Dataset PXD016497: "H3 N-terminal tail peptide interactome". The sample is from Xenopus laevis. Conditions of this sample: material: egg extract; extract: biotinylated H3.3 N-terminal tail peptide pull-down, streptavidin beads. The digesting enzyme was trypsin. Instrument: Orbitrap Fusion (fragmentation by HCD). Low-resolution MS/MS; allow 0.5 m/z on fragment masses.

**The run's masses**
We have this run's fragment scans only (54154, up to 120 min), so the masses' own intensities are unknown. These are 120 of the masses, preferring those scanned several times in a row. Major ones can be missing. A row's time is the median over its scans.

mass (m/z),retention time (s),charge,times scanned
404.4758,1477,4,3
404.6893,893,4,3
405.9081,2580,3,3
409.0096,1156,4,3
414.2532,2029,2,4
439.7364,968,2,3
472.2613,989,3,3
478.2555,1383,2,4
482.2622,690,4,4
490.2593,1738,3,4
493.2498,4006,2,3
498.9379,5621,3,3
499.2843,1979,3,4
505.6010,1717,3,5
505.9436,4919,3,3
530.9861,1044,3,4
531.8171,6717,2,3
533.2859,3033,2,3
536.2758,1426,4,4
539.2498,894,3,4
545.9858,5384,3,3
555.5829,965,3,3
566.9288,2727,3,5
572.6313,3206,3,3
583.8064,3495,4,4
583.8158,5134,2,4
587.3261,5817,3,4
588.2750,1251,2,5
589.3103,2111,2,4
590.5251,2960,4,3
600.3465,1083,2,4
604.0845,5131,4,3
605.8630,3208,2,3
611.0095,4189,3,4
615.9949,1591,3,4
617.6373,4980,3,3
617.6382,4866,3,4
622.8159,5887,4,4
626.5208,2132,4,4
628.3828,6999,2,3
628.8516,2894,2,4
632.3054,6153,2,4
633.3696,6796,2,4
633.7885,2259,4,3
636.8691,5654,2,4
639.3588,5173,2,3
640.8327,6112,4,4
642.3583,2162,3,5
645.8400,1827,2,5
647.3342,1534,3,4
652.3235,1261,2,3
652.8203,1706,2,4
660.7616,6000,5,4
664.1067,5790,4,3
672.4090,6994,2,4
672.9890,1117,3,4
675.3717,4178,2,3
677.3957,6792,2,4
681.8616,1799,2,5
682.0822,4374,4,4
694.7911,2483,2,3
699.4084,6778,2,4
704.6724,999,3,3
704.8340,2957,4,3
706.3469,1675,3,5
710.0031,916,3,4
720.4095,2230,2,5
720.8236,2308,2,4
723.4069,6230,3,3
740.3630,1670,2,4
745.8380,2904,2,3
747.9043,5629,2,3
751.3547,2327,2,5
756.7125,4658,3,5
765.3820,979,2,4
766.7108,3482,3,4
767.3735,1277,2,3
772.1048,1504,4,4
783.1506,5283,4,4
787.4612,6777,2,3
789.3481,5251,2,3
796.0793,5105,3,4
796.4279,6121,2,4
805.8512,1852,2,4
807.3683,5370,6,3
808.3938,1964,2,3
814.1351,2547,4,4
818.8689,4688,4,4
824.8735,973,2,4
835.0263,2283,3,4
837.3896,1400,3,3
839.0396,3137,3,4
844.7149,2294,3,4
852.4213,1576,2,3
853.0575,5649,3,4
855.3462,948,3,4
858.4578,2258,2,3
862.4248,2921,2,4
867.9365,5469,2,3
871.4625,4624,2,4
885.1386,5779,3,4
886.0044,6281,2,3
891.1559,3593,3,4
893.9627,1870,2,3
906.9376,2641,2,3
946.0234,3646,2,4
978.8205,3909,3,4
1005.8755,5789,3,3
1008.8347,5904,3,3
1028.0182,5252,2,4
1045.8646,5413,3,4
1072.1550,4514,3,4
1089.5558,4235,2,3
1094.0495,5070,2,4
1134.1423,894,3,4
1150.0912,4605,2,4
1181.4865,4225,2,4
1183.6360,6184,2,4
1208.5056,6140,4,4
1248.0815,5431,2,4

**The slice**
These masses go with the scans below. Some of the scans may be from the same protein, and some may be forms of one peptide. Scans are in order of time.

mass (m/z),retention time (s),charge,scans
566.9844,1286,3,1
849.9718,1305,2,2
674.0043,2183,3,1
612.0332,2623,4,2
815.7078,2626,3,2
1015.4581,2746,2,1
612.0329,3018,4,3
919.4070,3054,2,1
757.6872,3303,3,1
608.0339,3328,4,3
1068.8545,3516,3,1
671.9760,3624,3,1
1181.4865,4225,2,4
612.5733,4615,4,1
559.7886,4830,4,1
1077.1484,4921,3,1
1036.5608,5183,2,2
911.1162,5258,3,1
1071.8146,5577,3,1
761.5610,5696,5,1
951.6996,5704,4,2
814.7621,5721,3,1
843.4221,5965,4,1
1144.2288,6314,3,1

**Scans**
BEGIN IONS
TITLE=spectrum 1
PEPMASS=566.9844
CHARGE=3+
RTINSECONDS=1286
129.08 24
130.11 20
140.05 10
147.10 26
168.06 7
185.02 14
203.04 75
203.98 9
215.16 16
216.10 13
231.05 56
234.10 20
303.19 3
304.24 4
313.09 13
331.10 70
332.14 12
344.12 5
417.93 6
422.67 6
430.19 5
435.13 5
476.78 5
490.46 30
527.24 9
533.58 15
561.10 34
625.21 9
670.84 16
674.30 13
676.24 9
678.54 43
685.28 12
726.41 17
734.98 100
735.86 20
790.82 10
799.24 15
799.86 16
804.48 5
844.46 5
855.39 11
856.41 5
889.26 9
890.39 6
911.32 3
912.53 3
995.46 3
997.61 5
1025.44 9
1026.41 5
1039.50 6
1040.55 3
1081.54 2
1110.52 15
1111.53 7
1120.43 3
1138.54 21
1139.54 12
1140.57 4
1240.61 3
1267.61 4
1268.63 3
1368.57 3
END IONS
Peak annotations: 147.10 -> y1+; 234.10 -> y2+; 331.10 -> y3+; 430.19 -> y4+; 844.46 -> y8+; 422.67 -> y8++; 678.54 -> y12++; 734.98 -> y13++; 490.46 -> y13+++; 799.86 -> y14++; 533.58 -> y14+++; 231.05 -> b2+; 344.12 -> b3+; 855.39 -> b7+; 476.78 -> b8++; 1081.54 -> b9+; 1368.57 -> b12+; 685.28 -> b12++; 129.08 -> y1-H2O+; 313.09 -> y3-H2O+; 203.04 -> a2+; 676.24 -> b12-H2O++ or b12-NH3++; 726.41 -> y13-NH3++ or y13-H2O++; 561.10 -> prec-H2O+++; 856.41 -> b7+ 13C
Suggested sequence: TELNLRKPETSVPSK
Estimated confidence: secure
Runners-up: none close

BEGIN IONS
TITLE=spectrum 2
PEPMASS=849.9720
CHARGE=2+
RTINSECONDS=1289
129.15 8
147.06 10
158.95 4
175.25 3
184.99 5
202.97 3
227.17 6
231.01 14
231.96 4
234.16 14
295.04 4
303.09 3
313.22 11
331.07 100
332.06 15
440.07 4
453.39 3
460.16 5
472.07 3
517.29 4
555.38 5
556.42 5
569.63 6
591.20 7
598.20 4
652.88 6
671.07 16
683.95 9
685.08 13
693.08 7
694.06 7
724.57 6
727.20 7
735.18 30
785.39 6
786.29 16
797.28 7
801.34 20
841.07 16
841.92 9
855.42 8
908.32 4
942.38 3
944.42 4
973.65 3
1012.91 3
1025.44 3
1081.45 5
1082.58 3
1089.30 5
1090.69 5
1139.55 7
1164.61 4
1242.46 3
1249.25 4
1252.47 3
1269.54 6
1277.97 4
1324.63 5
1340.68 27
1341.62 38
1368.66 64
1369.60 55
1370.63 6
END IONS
Same neutral mass as scan 1, in a different charge state and at about the same time. The peaks in common include that scan's b7+, b9+, b12+, b12++, y1+, y2+, y3+ and y13++.
Peak annotations: 147.06 -> y1+; 234.16 -> y2+; 331.07 -> y3+; 517.29 -> y5+; 735.18 -> y13++; 231.01 -> b2+; 727.20 -> b6+; 855.42 -> b7+; 1081.45 -> b9+; 1269.54 -> b11+; 1368.66 -> b12+; 685.08 -> b12++; 129.15 -> y1-H2O+; 313.22 -> y3-H2O+; 440.07 -> b4-H2O+; 1164.61 -> b10-H2O+; 202.97 -> a2+; 1340.68 -> a12+; 841.07 -> prec-H2O++; 1082.58 -> b9+ 13C; 1369.60 -> b12+ 13C
Suggested sequence: TELNLRKPETSVPSK
Estimated confidence: secure
Runners-up: none close

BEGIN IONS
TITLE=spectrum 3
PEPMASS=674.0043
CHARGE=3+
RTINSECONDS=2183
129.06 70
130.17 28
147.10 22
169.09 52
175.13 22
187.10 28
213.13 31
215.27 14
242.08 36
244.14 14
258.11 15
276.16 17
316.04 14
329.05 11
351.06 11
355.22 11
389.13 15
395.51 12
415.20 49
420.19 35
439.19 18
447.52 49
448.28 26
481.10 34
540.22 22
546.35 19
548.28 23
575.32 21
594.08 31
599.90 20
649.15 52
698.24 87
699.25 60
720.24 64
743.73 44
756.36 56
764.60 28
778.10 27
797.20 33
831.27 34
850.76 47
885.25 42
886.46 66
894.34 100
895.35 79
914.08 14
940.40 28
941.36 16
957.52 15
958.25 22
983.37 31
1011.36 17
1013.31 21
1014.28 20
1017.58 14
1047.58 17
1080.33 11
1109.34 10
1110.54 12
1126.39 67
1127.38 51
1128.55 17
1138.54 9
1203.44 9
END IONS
Peak annotations: 147.10 -> y1+; 276.16 -> y2+; 439.19 -> y3+; 540.22 -> y4+; 698.24 -> y6+; 797.20 -> y7+; 894.34 -> y8+; 1080.33 -> y10+; 242.08 -> b2+; 355.22 -> b3+; 940.40 -> b8+; 1011.36 -> b9+; 1126.39 -> b10+; 129.06 -> y1-H2O+; 258.11 -> y2-H2O+; 941.36 -> b8+ 13C; 1127.38 -> b10+ 13C
Suggested sequence: IQLRDEGQADPVGTTYEK
Estimated confidence: secure
Runners-up: none close

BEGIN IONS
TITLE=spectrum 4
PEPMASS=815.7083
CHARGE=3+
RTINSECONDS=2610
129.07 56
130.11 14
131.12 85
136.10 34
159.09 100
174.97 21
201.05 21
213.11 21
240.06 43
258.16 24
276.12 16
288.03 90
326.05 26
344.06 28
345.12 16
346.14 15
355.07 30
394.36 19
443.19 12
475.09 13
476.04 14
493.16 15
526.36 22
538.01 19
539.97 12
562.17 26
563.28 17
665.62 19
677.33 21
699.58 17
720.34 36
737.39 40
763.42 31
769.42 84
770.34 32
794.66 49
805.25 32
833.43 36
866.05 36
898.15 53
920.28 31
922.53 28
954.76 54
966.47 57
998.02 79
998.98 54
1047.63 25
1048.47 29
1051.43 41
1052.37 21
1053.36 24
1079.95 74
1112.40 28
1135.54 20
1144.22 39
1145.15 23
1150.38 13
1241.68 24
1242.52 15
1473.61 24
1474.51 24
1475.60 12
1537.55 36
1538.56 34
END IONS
Peak annotations: 174.97 -> y1+; 562.17 -> y4+; 677.33 -> y5+; 805.25 -> y6+; 920.28 -> y7+; 1051.43 -> y8+; 526.36 -> y8++; 1537.55 -> y12+; 769.42 -> y12++; 833.43 -> y13++; 898.15 -> y14++; 954.76 -> y15++; 998.02 -> y16++; 1079.95 -> y17++; 1144.22 -> y18++; 159.09 -> b2+; 288.03 -> b3+; 538.01 -> b5+; 326.05 -> b6++; 763.42 -> b13++; 131.12 -> a2+; 720.34 -> y17+++ or y11++; 136.10 -> immonium Y; 1052.37 -> y8+ 13C; 1538.56 -> y12+ 13C
Suggested sequence: SAEYSIEKPM(+15.99)EIMDQDKQMR
Estimated confidence: probable
Runners-up: SAEYSIEKPMEIM(+15.99)DQDKQMR [outside chance]

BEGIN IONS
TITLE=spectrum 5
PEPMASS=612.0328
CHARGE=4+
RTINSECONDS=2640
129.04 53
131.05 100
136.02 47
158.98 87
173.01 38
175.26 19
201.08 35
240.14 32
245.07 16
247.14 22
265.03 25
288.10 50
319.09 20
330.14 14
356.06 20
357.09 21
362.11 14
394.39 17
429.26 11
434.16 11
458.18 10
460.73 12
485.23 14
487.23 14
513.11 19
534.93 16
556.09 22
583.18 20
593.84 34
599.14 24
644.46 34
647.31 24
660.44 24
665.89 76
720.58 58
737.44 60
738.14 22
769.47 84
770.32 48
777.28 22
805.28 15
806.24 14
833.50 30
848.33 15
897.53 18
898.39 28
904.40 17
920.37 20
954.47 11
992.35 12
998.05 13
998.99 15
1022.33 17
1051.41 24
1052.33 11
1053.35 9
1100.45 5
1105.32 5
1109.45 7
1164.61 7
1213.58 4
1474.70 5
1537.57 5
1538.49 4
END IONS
The same neutral mass as scan 4, at another charge. Recurring here: scan 4's y6+, y7+, y8+, y12+, y12++, y13++, y14++ and y15++.
Peak annotations: 175.26 -> y1+; 434.16 -> y3+; 805.28 -> y6+; 920.37 -> y7+; 460.73 -> y7++; 1051.41 -> y8+; 1164.61 -> y9+; 647.31 -> y10++; 720.58 -> y11++; 1537.57 -> y12+; 769.47 -> y12++; 833.50 -> y13++; 556.09 -> y13+++; 898.39 -> y14++; 599.14 -> y14+++; 954.47 -> y15++; 665.89 -> y16+++; 158.98 -> b2+; 288.10 -> b3+; 131.05 -> a2+; 136.02 -> immonium Y; 1052.33 -> y8+ 13C; 1538.49 -> y12+ 13C
Suggested sequence: SAEYSIEKPM(+15.99)EIMDQDKQMR
Estimated confidence: secure
Runners-up: none close

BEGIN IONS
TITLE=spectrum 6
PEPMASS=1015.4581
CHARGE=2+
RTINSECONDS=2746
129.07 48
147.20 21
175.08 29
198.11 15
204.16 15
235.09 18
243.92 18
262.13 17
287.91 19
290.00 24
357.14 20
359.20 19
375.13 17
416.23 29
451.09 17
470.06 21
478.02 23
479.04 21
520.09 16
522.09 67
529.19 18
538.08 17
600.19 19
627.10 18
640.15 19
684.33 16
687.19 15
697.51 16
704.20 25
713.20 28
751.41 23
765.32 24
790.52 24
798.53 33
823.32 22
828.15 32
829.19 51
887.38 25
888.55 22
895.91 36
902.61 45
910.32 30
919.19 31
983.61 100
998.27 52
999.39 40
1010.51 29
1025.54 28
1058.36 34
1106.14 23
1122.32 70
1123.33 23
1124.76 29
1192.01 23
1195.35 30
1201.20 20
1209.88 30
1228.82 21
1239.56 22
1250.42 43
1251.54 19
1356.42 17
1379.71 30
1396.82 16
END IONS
Relative to scan 4, this peptide measures about 415.20 Da lighter. The peaks in common include that scan's b3+ and b5+. Moved by the same mass, divided by the ion's charge: scan 4's y4+ to 147.20 (y1+ here), y5+ to 262.13 (y2+ here), y12+ to 1122.32 (y9+ here), y16++ to 790.52 (y13++ here).
Peak annotations: 147.20 -> y1+; 262.13 -> y2+; 765.32 -> y6+; 1025.54 -> y8+; 1122.32 -> y9+; 1250.42 -> y10+; 1379.71 -> y11+; 790.52 -> y13++; 287.91 -> b3+; 451.09 -> b4+; 538.08 -> b5+; 129.07 -> y1-H2O+; 520.09 -> b5-H2O+; 1123.33 -> y9+ 13C; 1251.54 -> y10+ 13C
Suggested sequence: SAEYSIEKPMEIM(+15.99)DQDK
Estimated confidence: probable
Runners-up: none close

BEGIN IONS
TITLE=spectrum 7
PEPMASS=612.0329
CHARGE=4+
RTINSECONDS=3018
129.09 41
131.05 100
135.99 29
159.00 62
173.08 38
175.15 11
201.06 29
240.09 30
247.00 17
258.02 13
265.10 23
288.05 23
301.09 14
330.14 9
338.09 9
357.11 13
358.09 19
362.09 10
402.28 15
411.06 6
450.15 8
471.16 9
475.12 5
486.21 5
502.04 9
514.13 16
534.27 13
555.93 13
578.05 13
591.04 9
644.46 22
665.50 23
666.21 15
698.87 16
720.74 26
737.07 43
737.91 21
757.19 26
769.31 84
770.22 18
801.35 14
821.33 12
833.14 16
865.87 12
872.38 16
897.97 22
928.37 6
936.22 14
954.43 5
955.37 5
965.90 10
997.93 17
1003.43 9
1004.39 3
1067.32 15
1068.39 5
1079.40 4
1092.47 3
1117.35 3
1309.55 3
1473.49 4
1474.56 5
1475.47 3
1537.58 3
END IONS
The same precursor as scan 5, but 6 min later. A modification may sit on another residue here, which would move the fragments between the two sites. Shared peaks include that scan's b3+, y1+, y11++, y12+, y12++, y13+++, y14++ and y15++.
Peak annotations: 175.15 -> y1+; 450.15 -> y3+; 821.33 -> y6+; 411.06 -> y6++; 936.22 -> y7+; 1067.32 -> y8+; 534.27 -> y8++; 591.04 -> y9++; 1309.55 -> y10+; 720.74 -> y11++; 1537.58 -> y12+; 769.31 -> y12++; 555.93 -> y13+++; 897.97 -> y14++; 954.43 -> y15++; 997.93 -> y16++; 1079.40 -> y17++; 159.00 -> b2+; 288.05 -> b3+; 131.05 -> a2+; 135.99 -> immonium Y; 1068.39 -> y8+ 13C
Suggested sequence: SAEYSIEKPMEIMDQDKQM(+15.99)R
Estimated confidence: secure
Runners-up: none close

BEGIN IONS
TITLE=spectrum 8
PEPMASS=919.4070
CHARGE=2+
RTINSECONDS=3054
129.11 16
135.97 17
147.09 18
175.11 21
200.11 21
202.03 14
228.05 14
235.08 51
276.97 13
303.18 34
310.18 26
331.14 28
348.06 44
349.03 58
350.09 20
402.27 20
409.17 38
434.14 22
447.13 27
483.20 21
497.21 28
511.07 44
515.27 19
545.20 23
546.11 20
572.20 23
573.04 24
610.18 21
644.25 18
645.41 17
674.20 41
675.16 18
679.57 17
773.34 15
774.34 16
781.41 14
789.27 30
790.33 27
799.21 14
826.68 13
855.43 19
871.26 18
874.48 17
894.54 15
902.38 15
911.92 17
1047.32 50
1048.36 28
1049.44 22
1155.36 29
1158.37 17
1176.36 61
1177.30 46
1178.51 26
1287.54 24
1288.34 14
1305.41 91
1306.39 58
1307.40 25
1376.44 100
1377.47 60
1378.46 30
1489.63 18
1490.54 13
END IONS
Peak annotations: 175.11 -> y1+; 303.18 -> y2+; 545.20 -> y4+; 674.20 -> y5+; 789.27 -> y6+; 1047.32 -> y8+; 1176.36 -> y9+; 1305.41 -> y10+; 1376.44 -> y11+; 1489.63 -> y12+; 235.08 -> b2+; 349.03 -> b3+; 1158.37 -> y9-H2O+; 331.14 -> b3-H2O+; 434.14 -> a4+; 515.27 -> y8-H2O++ or b5-H2O+; 644.25 -> b6-H2O+ or y10-H2O++; 350.09 -> b3+ 13C; 675.16 -> y5+ 13C; 1048.36 -> y8+ 13C; 1177.30 -> y9+ 13C; 1306.39 -> y10+ 13C; 1377.47 -> y11+ 13C; 1490.54 -> y12+ 13C
Suggested sequence: FSNLAEEEEDEELQR
Estimated confidence: secure
Runners-up: none close

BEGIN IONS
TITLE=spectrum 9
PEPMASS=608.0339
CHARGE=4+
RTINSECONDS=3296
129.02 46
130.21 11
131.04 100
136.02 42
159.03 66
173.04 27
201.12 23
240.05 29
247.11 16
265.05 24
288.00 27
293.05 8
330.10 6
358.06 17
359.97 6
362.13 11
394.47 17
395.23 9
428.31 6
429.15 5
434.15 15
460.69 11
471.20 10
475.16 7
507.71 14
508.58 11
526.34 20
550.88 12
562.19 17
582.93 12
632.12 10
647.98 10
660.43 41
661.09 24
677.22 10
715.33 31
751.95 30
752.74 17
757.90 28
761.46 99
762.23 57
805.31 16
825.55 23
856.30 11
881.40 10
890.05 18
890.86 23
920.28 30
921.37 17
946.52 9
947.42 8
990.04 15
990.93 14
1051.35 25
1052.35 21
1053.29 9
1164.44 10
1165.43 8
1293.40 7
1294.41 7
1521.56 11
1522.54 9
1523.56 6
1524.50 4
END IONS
Against scan 5, the neutral mass is about 16.00 Da lighter. Recurring here: scan 5's b2+, b3+, y3+, y6+, y7+, y7++, y8+ and y9+. Shifted by that mass, divided by the ion's charge: that scan's y12+ to 1521.56, y12++ to 761.46, y13++ to 825.55, y13+++ to 550.88, y14++ to 890.05.
Peak annotations: 434.15 -> y3+; 562.19 -> y4+; 677.22 -> y5+; 805.31 -> y6+; 920.28 -> y7+; 460.69 -> y7++; 1051.35 -> y8+; 526.34 -> y8++; 1164.44 -> y9+; 582.93 -> y9++; 1293.40 -> y10+; 1521.56 -> y12+; 761.46 -> y12++; 825.55 -> y13++; 550.88 -> y13+++; 890.05 -> y14++; 946.52 -> y15++; 990.04 -> y16++; 660.43 -> y16+++; 757.90 -> y18+++; 159.03 -> b2+; 288.00 -> b3+; 330.10 -> y5-H2O++; 131.04 -> a2+; 136.02 -> immonium Y; 921.37 -> y7+ 13C; 1165.43 -> y9+ 13C; 1294.41 -> y10+ 13C; 1522.54 -> y12+ 13C
Suggested sequence: SAEYSIEKPMEIMDQDKQMR
Estimated confidence: secure
Runners-up: none close

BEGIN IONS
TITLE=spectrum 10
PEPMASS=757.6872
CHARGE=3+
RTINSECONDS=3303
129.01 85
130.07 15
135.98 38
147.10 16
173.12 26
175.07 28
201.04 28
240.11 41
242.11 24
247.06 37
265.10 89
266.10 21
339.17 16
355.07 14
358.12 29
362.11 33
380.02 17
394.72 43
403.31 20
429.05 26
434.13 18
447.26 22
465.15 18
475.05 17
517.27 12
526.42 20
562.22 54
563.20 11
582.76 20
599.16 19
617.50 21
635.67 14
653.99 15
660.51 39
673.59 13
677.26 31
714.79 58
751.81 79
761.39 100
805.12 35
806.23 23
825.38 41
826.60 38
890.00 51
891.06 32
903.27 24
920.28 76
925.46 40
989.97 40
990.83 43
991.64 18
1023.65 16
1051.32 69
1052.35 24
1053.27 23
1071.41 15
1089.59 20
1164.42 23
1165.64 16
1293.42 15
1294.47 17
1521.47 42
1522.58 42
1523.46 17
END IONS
Compared with scan 9, this peptide measures about 158.07 Da lighter. Recurring here: that scan's y9++, y10+, y12+, y12++, y13++, y14++, y16++ and y16+++.
Peak annotations: 175.07 -> y1+; 434.13 -> y3+; 562.22 -> y4+; 677.26 -> y5+; 339.17 -> y5++; 805.12 -> y6+; 403.31 -> y6++; 920.28 -> y7+; 1051.32 -> y8+; 1164.42 -> y9+; 582.76 -> y9++; 1293.42 -> y10+; 1521.47 -> y12+; 761.39 -> y12++; 825.38 -> y13++; 890.00 -> y14++; 989.97 -> y16++; 660.51 -> y16+++; 1071.41 -> y17++; 714.79 -> y17+++; 147.10 -> b2++; 380.02 -> b3+; 903.27 -> y7-NH3+; 475.05 -> b4-H2O+; 265.10 -> a2+; 465.15 -> a4+; 751.81 -> prec-H2O+++; 135.98 -> immonium Y; 563.20 -> y4+ 13C; 806.23 -> y6+ 13C; 1052.35 -> y8+ 13C; 1522.58 -> y12+ 13C
Suggested sequence: EYSIEKPMEIMDQDKQMR
Estimated confidence: secure
Runners-up: none close

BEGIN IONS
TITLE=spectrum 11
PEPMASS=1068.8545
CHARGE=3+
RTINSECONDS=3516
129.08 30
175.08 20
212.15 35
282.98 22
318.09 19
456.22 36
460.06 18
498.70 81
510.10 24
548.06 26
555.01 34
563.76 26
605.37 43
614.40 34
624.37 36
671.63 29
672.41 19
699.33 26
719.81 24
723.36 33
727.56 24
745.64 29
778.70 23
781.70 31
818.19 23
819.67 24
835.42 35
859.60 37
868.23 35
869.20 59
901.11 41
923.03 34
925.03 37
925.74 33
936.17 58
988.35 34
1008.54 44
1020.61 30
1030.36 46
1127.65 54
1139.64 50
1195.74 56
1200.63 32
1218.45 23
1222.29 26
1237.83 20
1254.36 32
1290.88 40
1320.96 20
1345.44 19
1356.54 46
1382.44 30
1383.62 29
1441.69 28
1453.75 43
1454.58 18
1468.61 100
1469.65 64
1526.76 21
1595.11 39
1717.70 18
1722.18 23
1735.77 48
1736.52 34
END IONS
Peak annotations: 548.06 -> y5+; 835.42 -> y8+; 936.17 -> y9+; 1382.44 -> y13+; 1453.75 -> y14+; 727.56 -> y14++; 819.67 -> y16++; 1735.77 -> y17+; 868.23 -> y17++; 925.03 -> y18++; 1290.88 -> y25++; 456.22 -> b4+; 624.37 -> b6+; 723.36 -> b7+; 498.70 -> b10++; 563.76 -> b11++; 614.40 -> b12++; 1468.61 -> b14+; 129.08 -> y1-H2O+; 818.19 -> y8-NH3+; 1717.70 -> y17-H2O+; 1383.62 -> y13+ 13C; 1454.58 -> y14+ 13C; 1469.65 -> b14+ 13C
Suggested sequence: SVLRPAVTNGMTQLPNAAEDTTTTGEGTENK via the M+1 peak
Estimated confidence: uncertain
Runners-up: SVLRPAVTN(+0.98)GMTQLPNAAEDTTTTGEGTENK [outside chance]

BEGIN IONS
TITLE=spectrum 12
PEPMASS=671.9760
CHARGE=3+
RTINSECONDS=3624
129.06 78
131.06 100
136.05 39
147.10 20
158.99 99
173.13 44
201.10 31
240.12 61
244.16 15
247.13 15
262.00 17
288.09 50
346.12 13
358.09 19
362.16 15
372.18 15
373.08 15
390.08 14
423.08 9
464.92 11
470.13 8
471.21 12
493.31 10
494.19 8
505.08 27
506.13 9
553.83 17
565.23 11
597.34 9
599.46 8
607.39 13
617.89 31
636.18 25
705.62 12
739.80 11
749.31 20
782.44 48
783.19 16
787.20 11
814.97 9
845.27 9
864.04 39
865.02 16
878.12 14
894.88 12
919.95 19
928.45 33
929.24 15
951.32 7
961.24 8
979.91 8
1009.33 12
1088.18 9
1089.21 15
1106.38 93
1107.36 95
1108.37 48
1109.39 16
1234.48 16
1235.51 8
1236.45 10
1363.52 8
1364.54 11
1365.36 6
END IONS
Compared with scan 6, this peptide measures about 16.00 Da lighter. Recurring here: that scan's b3+, y1+ and y2+. Moved by the same mass: scan 6's y6+ to 749.31, y8+ to 1009.33, y9+ to 1106.38, y10+ to 1234.48, y11+ to 1363.52.
Peak annotations: 147.10 -> y1+; 262.00 -> y2+; 390.08 -> y3+; 636.18 -> y5+; 749.31 -> y6+; 1009.33 -> y8+; 1106.38 -> y9+; 553.83 -> y9++; 1234.48 -> y10+; 617.89 -> y10++; 1363.52 -> y11+; 782.44 -> y13++; 864.04 -> y14++; 928.45 -> y15++; 158.99 -> b2+; 288.09 -> b3+; 129.06 -> y1-H2O+; 372.18 -> y3-H2O+; 373.08 -> y3-NH3+; 131.06 -> a2+; 423.08 -> a4+; 505.08 -> y4+ or y8++; 136.05 -> immonium Y; 1235.51 -> y10+ 13C
Suggested sequence: SAEYSIEKPMEIMDQDK
Estimated confidence: secure
Runners-up: none close

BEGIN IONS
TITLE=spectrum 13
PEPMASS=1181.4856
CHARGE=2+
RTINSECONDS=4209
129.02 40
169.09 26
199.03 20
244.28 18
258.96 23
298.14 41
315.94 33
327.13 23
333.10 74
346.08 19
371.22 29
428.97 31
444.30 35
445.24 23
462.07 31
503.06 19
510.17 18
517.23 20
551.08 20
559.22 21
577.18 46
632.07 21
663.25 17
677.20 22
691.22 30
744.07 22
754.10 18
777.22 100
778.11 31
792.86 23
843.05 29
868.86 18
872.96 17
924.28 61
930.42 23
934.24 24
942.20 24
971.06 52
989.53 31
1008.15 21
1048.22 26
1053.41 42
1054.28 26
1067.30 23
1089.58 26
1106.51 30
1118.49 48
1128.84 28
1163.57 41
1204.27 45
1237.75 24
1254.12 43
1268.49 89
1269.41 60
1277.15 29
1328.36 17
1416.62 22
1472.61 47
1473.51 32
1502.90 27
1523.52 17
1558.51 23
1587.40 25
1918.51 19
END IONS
Peak annotations: 333.10 -> y2+; 462.07 -> y3+; 577.18 -> y4+; 777.22 -> y6+; 924.28 -> y7+; 1053.41 -> y8+; 1268.49 -> y10+; 1472.61 -> y12+; 1587.40 -> y13+; 315.94 -> b3+; 129.02 -> y1-H2O+; 559.22 -> y4-H2O+; 169.09 -> b2-H2O+; 298.14 -> b3-H2O+; 930.42 -> b9-NH3+; 632.07 -> a6+; 778.11 -> y6+ 13C; 1054.28 -> y8+ 13C; 1269.41 -> y10+ 13C; 1473.51 -> y12+ 13C
Suggested sequence: VSEETNDDGFSQEM(+15.99)SLDEWK
Estimated confidence: secure
Runners-up: none close

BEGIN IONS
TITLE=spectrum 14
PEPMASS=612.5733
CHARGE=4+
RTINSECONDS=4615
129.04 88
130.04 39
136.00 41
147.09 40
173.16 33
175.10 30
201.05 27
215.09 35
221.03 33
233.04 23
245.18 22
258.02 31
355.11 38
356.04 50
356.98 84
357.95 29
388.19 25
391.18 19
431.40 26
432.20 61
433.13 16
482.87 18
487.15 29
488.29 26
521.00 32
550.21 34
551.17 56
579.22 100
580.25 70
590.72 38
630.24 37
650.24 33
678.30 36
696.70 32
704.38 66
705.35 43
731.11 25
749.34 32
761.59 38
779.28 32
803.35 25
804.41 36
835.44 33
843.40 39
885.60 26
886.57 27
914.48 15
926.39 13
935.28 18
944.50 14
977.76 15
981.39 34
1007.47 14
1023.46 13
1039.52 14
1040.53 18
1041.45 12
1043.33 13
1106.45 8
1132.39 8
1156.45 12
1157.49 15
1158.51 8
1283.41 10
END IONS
Peak annotations: 147.09 -> y1+; 388.19 -> y3+; 487.15 -> y4+; 843.40 -> y7+; 1039.52 -> y9+; 431.40 -> y11+++; 704.38 -> y12++; 761.59 -> y13++; 885.60 -> y15++; 590.72 -> y15+++; 935.28 -> y16++; 432.20 -> b4+; 579.22 -> b5+; 678.30 -> b6+; 779.28 -> b7+; 926.39 -> b8+; 1156.45 -> b10+; 803.35 -> b14++; 981.39 -> b17++; 1023.46 -> b9-H2O+; 129.04 -> a1+ or y1-H2O+; 433.13 -> b4+ 13C
Suggested sequence: RGFAFVTFDDHDPVDKIVLQK
Estimated confidence: secure
Runners-up: none close

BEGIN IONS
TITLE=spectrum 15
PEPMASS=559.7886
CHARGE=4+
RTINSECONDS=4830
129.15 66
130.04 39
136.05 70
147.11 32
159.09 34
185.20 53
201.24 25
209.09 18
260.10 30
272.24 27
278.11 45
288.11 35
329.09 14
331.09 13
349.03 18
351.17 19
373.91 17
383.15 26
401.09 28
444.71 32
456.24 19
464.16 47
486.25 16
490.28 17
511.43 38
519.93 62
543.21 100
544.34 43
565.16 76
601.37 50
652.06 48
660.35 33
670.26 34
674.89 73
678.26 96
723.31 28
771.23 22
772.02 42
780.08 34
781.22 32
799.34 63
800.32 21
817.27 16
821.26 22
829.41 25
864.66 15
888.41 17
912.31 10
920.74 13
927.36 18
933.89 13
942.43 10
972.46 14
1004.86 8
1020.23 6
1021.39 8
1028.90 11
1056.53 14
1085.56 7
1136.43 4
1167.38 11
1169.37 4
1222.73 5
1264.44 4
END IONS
Peak annotations: 147.11 -> y1+; 278.11 -> y2+; 464.16 -> y3+; 565.16 -> y4+; 678.26 -> y5+; 888.41 -> y7+; 444.71 -> y7++; 486.25 -> b4+; 670.26 -> b6+; 799.34 -> b7+; 927.36 -> b8+; 1056.53 -> b9+; 674.89 -> b11++; 723.31 -> b12++; 780.08 -> b13++; 260.10 -> y2-H2O+; 601.37 -> b10-H2O++; 329.09 -> a3+; 136.05 -> immonium Y; 159.09 -> immonium W; 800.32 -> b7+ 13C
Suggested sequence: EAREALEKEYEPLLTWMK
Estimated confidence: secure
Runners-up: none close

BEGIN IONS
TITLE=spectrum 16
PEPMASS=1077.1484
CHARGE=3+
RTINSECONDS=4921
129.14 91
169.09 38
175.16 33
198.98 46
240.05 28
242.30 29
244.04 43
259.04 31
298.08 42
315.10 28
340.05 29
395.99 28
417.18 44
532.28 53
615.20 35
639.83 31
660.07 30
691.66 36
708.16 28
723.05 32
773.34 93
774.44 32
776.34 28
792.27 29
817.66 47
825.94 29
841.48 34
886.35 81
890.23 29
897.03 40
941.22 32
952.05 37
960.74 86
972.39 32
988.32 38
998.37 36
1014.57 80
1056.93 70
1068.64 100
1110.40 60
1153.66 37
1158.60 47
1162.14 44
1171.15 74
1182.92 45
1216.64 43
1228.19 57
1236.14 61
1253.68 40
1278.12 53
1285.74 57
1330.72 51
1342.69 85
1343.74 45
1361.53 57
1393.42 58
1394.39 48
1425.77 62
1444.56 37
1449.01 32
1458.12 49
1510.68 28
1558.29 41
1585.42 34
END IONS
Peak annotations: 175.16 -> y1+; 417.18 -> y3+; 532.28 -> y4+; 773.34 -> y6+; 886.35 -> y7+; 1014.57 -> y8+; 1444.56 -> y11+; 723.05 -> y11++; 960.74 -> y15++; 1068.64 -> y17++; 1228.19 -> y20++; 1342.69 -> y22++; 1393.42 -> y23++; 1458.12 -> y24++; 972.39 -> y24+++; 890.23 -> b8+; 1585.42 -> b14+; 660.07 -> b6+ or y5+; 1285.74 -> y21++ or b22++; 774.44 -> y6+ 13C
Suggested sequence: VSEETNDDGFSQEM(+15.99)SLDEWKLLQDQNR
Estimated confidence: secure
Runners-up: none close

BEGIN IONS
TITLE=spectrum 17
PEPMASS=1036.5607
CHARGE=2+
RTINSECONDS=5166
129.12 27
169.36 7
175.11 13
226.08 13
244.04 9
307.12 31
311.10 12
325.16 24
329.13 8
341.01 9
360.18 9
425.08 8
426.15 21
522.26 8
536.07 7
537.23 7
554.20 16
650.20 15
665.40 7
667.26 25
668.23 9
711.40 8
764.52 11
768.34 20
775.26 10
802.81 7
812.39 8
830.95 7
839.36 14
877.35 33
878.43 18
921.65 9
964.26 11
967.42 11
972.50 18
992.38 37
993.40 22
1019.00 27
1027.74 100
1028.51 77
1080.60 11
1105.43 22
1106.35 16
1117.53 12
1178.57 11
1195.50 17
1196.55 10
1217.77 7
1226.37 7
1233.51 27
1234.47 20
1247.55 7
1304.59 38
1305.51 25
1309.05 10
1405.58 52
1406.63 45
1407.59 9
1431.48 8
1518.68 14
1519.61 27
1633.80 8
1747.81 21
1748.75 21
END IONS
Peak annotations: 175.11 -> y1+; 877.35 -> y8+; 992.38 -> y9+; 1105.43 -> y10+; 1233.51 -> y11+; 1304.59 -> y12+; 1405.58 -> y13+; 1518.68 -> y14+; 1633.80 -> y15+; 1747.81 -> y16+; 972.50 -> y18++; 226.08 -> b2+; 325.16 -> b3+; 554.20 -> b5+; 667.26 -> b6+; 768.34 -> b7+; 839.36 -> b8+; 967.42 -> b9+; 1080.60 -> b10+; 1195.50 -> b11+; 341.01 -> y3-H2O+; 307.12 -> b3-H2O+; 536.07 -> b5-H2O+; 1178.57 -> b11-NH3+; 650.20 -> y6+ or b6-NH3+; 1027.74 -> prec-H2O++; 668.23 -> b6+ 13C; 878.43 -> y8+ 13C; 993.40 -> y9+ 13C; 1106.35 -> y10+ 13C; 1196.55 -> b11+ 13C; 1234.47 -> y11+ 13C; 1305.51 -> y12+ 13C; 1406.63 -> y13+ 13C; 1748.75 -> y16+ 13C
Suggested sequence: KPVNDITAQLDINFGSLAR
Estimated confidence: secure
Runners-up: none close

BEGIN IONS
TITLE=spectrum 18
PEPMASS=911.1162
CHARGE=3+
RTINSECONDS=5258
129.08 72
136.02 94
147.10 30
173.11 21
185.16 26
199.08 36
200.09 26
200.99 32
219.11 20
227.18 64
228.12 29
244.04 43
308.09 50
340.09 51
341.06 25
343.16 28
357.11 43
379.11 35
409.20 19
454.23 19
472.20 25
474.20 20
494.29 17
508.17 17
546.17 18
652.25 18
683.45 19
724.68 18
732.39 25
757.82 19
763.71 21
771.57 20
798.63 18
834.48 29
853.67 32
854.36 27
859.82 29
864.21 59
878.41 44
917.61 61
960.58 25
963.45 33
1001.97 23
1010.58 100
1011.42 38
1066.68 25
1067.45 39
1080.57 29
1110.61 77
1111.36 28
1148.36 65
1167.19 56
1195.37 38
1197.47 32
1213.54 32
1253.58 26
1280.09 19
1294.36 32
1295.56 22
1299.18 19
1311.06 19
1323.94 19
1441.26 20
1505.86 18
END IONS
Peak annotations: 147.10 -> y1+; 864.21 -> y8+; 963.45 -> y9+; 1213.54 -> y11+; 917.61 -> y16++; 1010.58 -> y18++; 1067.45 -> y19++; 1110.61 -> y20++; 1167.19 -> y21++; 1280.09 -> y23++; 853.67 -> y23+++; 173.11 -> b2+; 129.08 -> y1-H2O+; 494.29 -> b5-H2O+
Suggested sequence: ATPELSIGEFESQELHVESATLSEK
Estimated confidence: probable
Runners-up: none close

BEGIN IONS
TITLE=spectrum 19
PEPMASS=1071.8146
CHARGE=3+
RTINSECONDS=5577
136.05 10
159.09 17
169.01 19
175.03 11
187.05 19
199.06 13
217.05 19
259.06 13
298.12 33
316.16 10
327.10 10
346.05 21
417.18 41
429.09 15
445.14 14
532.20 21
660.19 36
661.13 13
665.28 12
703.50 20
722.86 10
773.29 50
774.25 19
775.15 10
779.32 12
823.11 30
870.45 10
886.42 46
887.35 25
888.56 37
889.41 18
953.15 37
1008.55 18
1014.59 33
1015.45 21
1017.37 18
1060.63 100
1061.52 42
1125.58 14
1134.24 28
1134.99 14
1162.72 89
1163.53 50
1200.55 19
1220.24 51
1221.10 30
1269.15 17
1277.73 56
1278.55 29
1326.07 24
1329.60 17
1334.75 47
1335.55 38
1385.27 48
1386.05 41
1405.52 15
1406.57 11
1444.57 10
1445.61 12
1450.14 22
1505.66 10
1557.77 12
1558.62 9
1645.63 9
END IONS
Compared with scan 16, this peptide measures about 16.00 Da lighter. The peaks in common include scan 16's y1+, y3+, y4+, y6+, y7+, y8+, y11+ and y11++. Moved by the same mass, divided by the ion's charge: scan 16's y15++ to 953.15, y17++ to 1060.63, y20++ to 1220.24, y22++ to 1334.75, y23++ to 1385.27.
Peak annotations: 175.03 -> y1+; 417.18 -> y3+; 532.20 -> y4+; 773.29 -> y6+; 886.42 -> y7+; 1014.59 -> y8+; 1200.55 -> y9+; 1329.60 -> y10+; 665.28 -> y10++; 1444.57 -> y11+; 722.86 -> y11++; 1557.77 -> y12+; 779.32 -> y12++; 823.11 -> y13++; 888.56 -> y14++; 953.15 -> y15++; 1017.37 -> y16++; 1060.63 -> y17++; 1134.24 -> y18++; 1162.72 -> y19++; 1220.24 -> y20++; 1334.75 -> y22++; 1385.27 -> y23++; 1450.14 -> y24++; 187.05 -> b2+; 316.16 -> b3+; 445.14 -> b4+; 169.01 -> b2-H2O+; 298.12 -> b3-H2O+; 660.19 -> b6+ or y5+; 1277.73 -> y21++ or b22++; 1326.07 -> y22-NH3++ or y22-H2O++; 774.25 -> y6+ 13C; 887.35 -> y7+ 13C; 1015.45 -> y8+ 13C; 1445.61 -> y11+ 13C; 1558.62 -> y12+ 13C
Suggested sequence: VSEETNDDGFSQEMSLDEWKLLQDQNR
Estimated confidence: secure
Runners-up: none close

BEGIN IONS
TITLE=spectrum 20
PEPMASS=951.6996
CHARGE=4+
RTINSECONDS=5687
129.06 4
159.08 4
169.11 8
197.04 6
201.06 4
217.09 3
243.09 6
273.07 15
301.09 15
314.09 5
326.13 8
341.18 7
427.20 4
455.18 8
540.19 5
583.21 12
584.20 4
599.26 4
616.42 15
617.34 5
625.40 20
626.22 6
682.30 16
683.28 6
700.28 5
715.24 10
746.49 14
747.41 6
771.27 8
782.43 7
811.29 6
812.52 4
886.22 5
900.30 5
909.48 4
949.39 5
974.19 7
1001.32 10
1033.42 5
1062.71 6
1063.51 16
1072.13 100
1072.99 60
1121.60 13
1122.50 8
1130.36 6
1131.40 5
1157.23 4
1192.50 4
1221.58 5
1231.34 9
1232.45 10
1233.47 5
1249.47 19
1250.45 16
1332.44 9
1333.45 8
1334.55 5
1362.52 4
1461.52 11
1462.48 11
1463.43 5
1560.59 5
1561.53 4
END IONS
Peak annotations: 341.18 -> y3+; 599.26 -> y5+; 700.28 -> y6+; 771.27 -> y7+; 900.30 -> y8+; 1001.32 -> y9+; 1130.36 -> y10+; 1231.34 -> y11+; 1332.44 -> y12+; 1461.52 -> y13+; 1560.59 -> y14+; 909.48 -> y16++; 1072.13 -> y19++; 715.24 -> y19+++; 1121.60 -> y20++; 1157.23 -> y21++; 301.09 -> b2+; 886.22 -> b8+; 1033.42 -> b9+; 1249.47 -> b11+; 625.40 -> b11++; 1362.52 -> b12+; 746.49 -> b13++; 129.06 -> y1-H2O+; 540.19 -> b5-H2O+; 1232.45 -> b11-NH3+; 273.07 -> a2+; 616.42 -> y11++ or b11-H2O++; 682.30 -> y6-H2O+ or b12++; 159.08 -> immonium W; 1131.40 -> y10+ 13C; 1233.47 -> b11-NH3+ 13C; 1250.45 -> b11+ 13C; 1333.45 -> y12+ 13C; 1462.48 -> y13+ 13C; 1561.53 -> y14+ 13C
Suggested sequence: NWGSIKEAFSEIEAVPVEEQVETTETEATEEHGK
Estimated confidence: secure
Runners-up: none close

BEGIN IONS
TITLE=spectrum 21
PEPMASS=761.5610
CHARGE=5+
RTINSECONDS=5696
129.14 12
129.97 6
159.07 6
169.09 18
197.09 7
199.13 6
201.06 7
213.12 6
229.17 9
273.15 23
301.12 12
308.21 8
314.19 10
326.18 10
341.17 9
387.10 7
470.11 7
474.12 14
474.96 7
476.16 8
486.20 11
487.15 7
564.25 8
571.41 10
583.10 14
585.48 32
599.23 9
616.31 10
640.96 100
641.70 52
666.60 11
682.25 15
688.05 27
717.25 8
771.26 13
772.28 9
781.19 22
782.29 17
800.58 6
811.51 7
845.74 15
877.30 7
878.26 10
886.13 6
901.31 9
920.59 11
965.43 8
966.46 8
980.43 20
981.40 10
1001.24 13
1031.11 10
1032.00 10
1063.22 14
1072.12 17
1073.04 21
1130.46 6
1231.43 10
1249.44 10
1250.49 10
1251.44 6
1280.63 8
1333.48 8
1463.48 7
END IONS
The same neutral mass as scan 20, in a different charge state and at about the same time. The peaks in common include that scan's b11+, y3+, y5+, y7+, y9+, y10+, y11+ and y19++.
Peak annotations: 341.17 -> y3+; 470.11 -> y4+; 599.23 -> y5+; 771.26 -> y7+; 1001.24 -> y9+; 1130.46 -> y10+; 1231.43 -> y11+; 1072.12 -> y19++; 301.12 -> b2+; 886.13 -> b8+; 1249.44 -> b11+; 129.14 -> y1-H2O+; 1333.48 -> y24-H2O++; 920.59 -> b17-H2O++; 273.15 -> a2+; 616.31 -> y11++ or b11-H2O++; 682.25 -> y6-H2O+ or b12++; 159.07 -> immonium W
Suggested sequence: NWGSIKEAFSEIEAVPVEEQVETTETEATEEHGK
Estimated confidence: probable
Runners-up: none close

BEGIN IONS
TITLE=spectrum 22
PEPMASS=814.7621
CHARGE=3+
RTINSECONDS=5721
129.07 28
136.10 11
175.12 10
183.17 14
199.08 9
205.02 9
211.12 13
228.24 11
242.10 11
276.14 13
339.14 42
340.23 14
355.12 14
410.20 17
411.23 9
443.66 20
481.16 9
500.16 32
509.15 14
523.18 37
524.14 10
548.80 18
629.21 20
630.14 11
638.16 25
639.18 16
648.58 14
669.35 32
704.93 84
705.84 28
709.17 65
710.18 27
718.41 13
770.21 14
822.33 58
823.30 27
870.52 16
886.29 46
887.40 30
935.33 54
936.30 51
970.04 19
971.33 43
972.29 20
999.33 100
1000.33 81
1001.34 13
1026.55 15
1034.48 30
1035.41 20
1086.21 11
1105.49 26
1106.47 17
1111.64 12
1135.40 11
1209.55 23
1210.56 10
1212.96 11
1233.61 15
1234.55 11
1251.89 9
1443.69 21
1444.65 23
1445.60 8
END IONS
Peak annotations: 175.12 -> y1+; 523.18 -> y4+; 638.16 -> y5+; 709.17 -> y6+; 822.33 -> y7+; 935.33 -> y8+; 1034.48 -> y9+; 1105.49 -> y10+; 1233.61 -> y11+; 1443.69 -> y13+; 500.16 -> b6+; 629.21 -> b7+; 886.29 -> b9+; 443.66 -> b9++; 999.33 -> b10+; 548.80 -> b11++; 1209.55 -> b12+; 669.35 -> b13++; 704.93 -> b14++; 129.07 -> a1+; 355.12 -> b4-NH3+ or y6++; 524.14 -> y4+ 13C; 630.14 -> b7+ 13C; 710.18 -> y6+ 13C; 823.30 -> y7+ 13C; 887.40 -> b9+ 13C; 1000.33 -> b10+ 13C; 1035.41 -> y9+ 13C; 1106.47 -> y10+ 13C; 1210.56 -> b12+ 13C; 1234.55 -> y11+ 13C; 1444.65 -> y13+ 13C
Suggested sequence: RGTGGAEEQLPLQAVLIADSFNR
Estimated confidence: secure
Runners-up: none close

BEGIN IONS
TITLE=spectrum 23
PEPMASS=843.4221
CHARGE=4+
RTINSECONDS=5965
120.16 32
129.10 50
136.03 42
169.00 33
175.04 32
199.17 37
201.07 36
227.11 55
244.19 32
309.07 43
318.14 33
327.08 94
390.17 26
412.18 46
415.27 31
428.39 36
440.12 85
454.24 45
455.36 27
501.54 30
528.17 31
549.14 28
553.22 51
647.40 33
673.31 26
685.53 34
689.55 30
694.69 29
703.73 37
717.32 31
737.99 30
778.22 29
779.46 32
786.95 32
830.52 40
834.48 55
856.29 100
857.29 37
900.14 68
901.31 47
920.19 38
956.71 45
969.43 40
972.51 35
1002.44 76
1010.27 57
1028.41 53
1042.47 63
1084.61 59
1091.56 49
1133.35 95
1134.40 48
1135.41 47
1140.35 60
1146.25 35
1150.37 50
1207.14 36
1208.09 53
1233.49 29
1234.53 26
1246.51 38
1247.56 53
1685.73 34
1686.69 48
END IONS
Peak annotations: 175.04 -> y1+; 454.24 -> y4+; 553.22 -> y5+; 856.29 -> y8+; 969.43 -> y9+; 1246.51 -> y11+; 900.14 -> y17++; 956.71 -> y18++; 549.14 -> b5+; 1002.44 -> b9+; 1133.35 -> b10+; 786.95 -> b14++; 920.19 -> b17++; 1233.49 -> y23-NH3++; 1685.73 -> y16+ or b15+; 136.03 -> immonium Y; 857.29 -> y8+ 13C; 1134.40 -> b10+ 13C
Suggested sequence: GQPHEPENLMPTQIIPGTALYNIGDMVHAAR
Estimated confidence: probable
Runners-up: none close

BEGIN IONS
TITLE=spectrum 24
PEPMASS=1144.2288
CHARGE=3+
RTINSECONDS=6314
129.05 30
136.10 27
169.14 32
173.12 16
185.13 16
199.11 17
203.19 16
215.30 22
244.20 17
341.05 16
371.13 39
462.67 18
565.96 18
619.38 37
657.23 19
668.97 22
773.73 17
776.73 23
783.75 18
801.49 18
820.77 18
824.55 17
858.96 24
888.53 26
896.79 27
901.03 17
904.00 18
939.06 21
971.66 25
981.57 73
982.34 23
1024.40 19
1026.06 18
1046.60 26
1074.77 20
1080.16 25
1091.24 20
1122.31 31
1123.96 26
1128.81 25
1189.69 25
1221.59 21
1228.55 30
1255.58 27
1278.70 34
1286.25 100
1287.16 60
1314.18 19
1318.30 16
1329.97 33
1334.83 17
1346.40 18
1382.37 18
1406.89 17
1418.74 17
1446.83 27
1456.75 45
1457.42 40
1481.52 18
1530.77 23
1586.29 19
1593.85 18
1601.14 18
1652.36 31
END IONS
Peak annotations: 203.19 -> y2+; 371.13 -> y4+; 619.38 -> b10++; 668.97 -> b11++; 981.57 -> b17++; 1228.55 -> b22++; 1286.25 -> b23++; 1334.83 -> b24++; 1456.75 -> b26++; 971.66 -> b26+++; 185.13 -> y2-H2O+; 888.53 -> b15++ or b7+; 1122.31 -> b9+ or b20++
Suggested sequence: VRREEAFPHDVINVLADAPNPDDPEDFPALA via the M+1 peak
Estimated confidence: probable
Runners-up: none close

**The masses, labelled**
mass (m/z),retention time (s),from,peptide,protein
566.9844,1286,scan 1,TELNLRKPETSVPSK,habp4.S
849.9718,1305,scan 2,TELNLRKPETSVPSK,habp4.S
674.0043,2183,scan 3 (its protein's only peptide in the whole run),IQLRDEGQADPVGTTYEK,dbn1.S (rests on one peptide)
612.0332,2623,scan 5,SAEYSIEKPM(+15.99)EIMDQDKQMR,habp4.S
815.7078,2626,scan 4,SAEYSIEKPM(+15.99)EIMDQDKQMR (site uncertain),habp4.S
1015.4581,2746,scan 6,SAEYSIEKPMEIM(+15.99)DQDK,habp4.S
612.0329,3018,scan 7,SAEYSIEKPMEIMDQDKQM(+15.99)R,habp4.S
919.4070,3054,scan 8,FSNLAEEEEDEELQR,eif2b5.S
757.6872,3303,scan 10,EYSIEKPMEIMDQDKQMR,habp4.S
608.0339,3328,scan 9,SAEYSIEKPMEIMDQDKQMR,habp4.S
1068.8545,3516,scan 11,SVLRPAVTNGMTQLPNAAEDTTTTGEGTENK via the M+1 peak (uncertain),kdm3b.S
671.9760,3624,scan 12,SAEYSIEKPMEIMDQDK,habp4.S
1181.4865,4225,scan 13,VSEETNDDGFSQEM(+15.99)SLDEWK,habp4.S
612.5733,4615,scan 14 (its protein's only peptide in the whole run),RGFAFVTFDDHDPVDKIVLQK,Heterogeneous nuclear ribonucleoprotein A2 homolog 1 (P51989) (rests on one peptide)
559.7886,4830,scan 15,EAREALEKEYEPLLTWMK,Endoplasmin (A0A974DD77)
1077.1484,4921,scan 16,VSEETNDDGFSQEM(+15.99)SLDEWKLLQDQNR,habp4.S
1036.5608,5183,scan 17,KPVNDITAQLDINFGSLAR,habp4.S
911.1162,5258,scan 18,ATPELSIGEFESQELHVESATLSEK,mki67.L
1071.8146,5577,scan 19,VSEETNDDGFSQEMSLDEWKLLQDQNR,habp4.S
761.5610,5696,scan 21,NWGSIKEAFSEIEAVPVEEQVETTETEATEEHGK,habp4.S
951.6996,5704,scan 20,NWGSIKEAFSEIEAVPVEEQVETTETEATEEHGK,habp4.S
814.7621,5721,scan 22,RGTGGAEEQLPLQAVLIADSFNR,eif2b5.S
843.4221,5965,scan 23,GQPHEPENLMPTQIIPGTALYNIGDMVHAAR,kdm3b.S
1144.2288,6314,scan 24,VRREEAFPHDVINVLADAPNPDDPEDFPALA via the M+1 peak,habp4.S

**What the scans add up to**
- Scans 1, 2, 4, 5, 6, 7, 9, 10, 12, 13, 16, 17, 19, 20, 21 and 24: 9 peptides of Intracellular hyaluronan-binding protein 4.S (habp4.S, Q6NRY1). These scans cover residues 140-159, 214-274, 277-291, 317-335 and 349-379 of its 379 residues.
- Scans 8 and 22: 2 peptides of Translation initiation factor eIF2B subunit epsilon (eif2b5.S, A0A974CRK6). These scans cover residues 9-31 and 475-489 of its 697 residues.
- Scans 11 and 23: 2 peptides of Lysine-specific demethylase (kdm3b.S, A0A1L8GUW7). These scans cover residues 1017-1047 and 1065-1095 of its 1671 residues.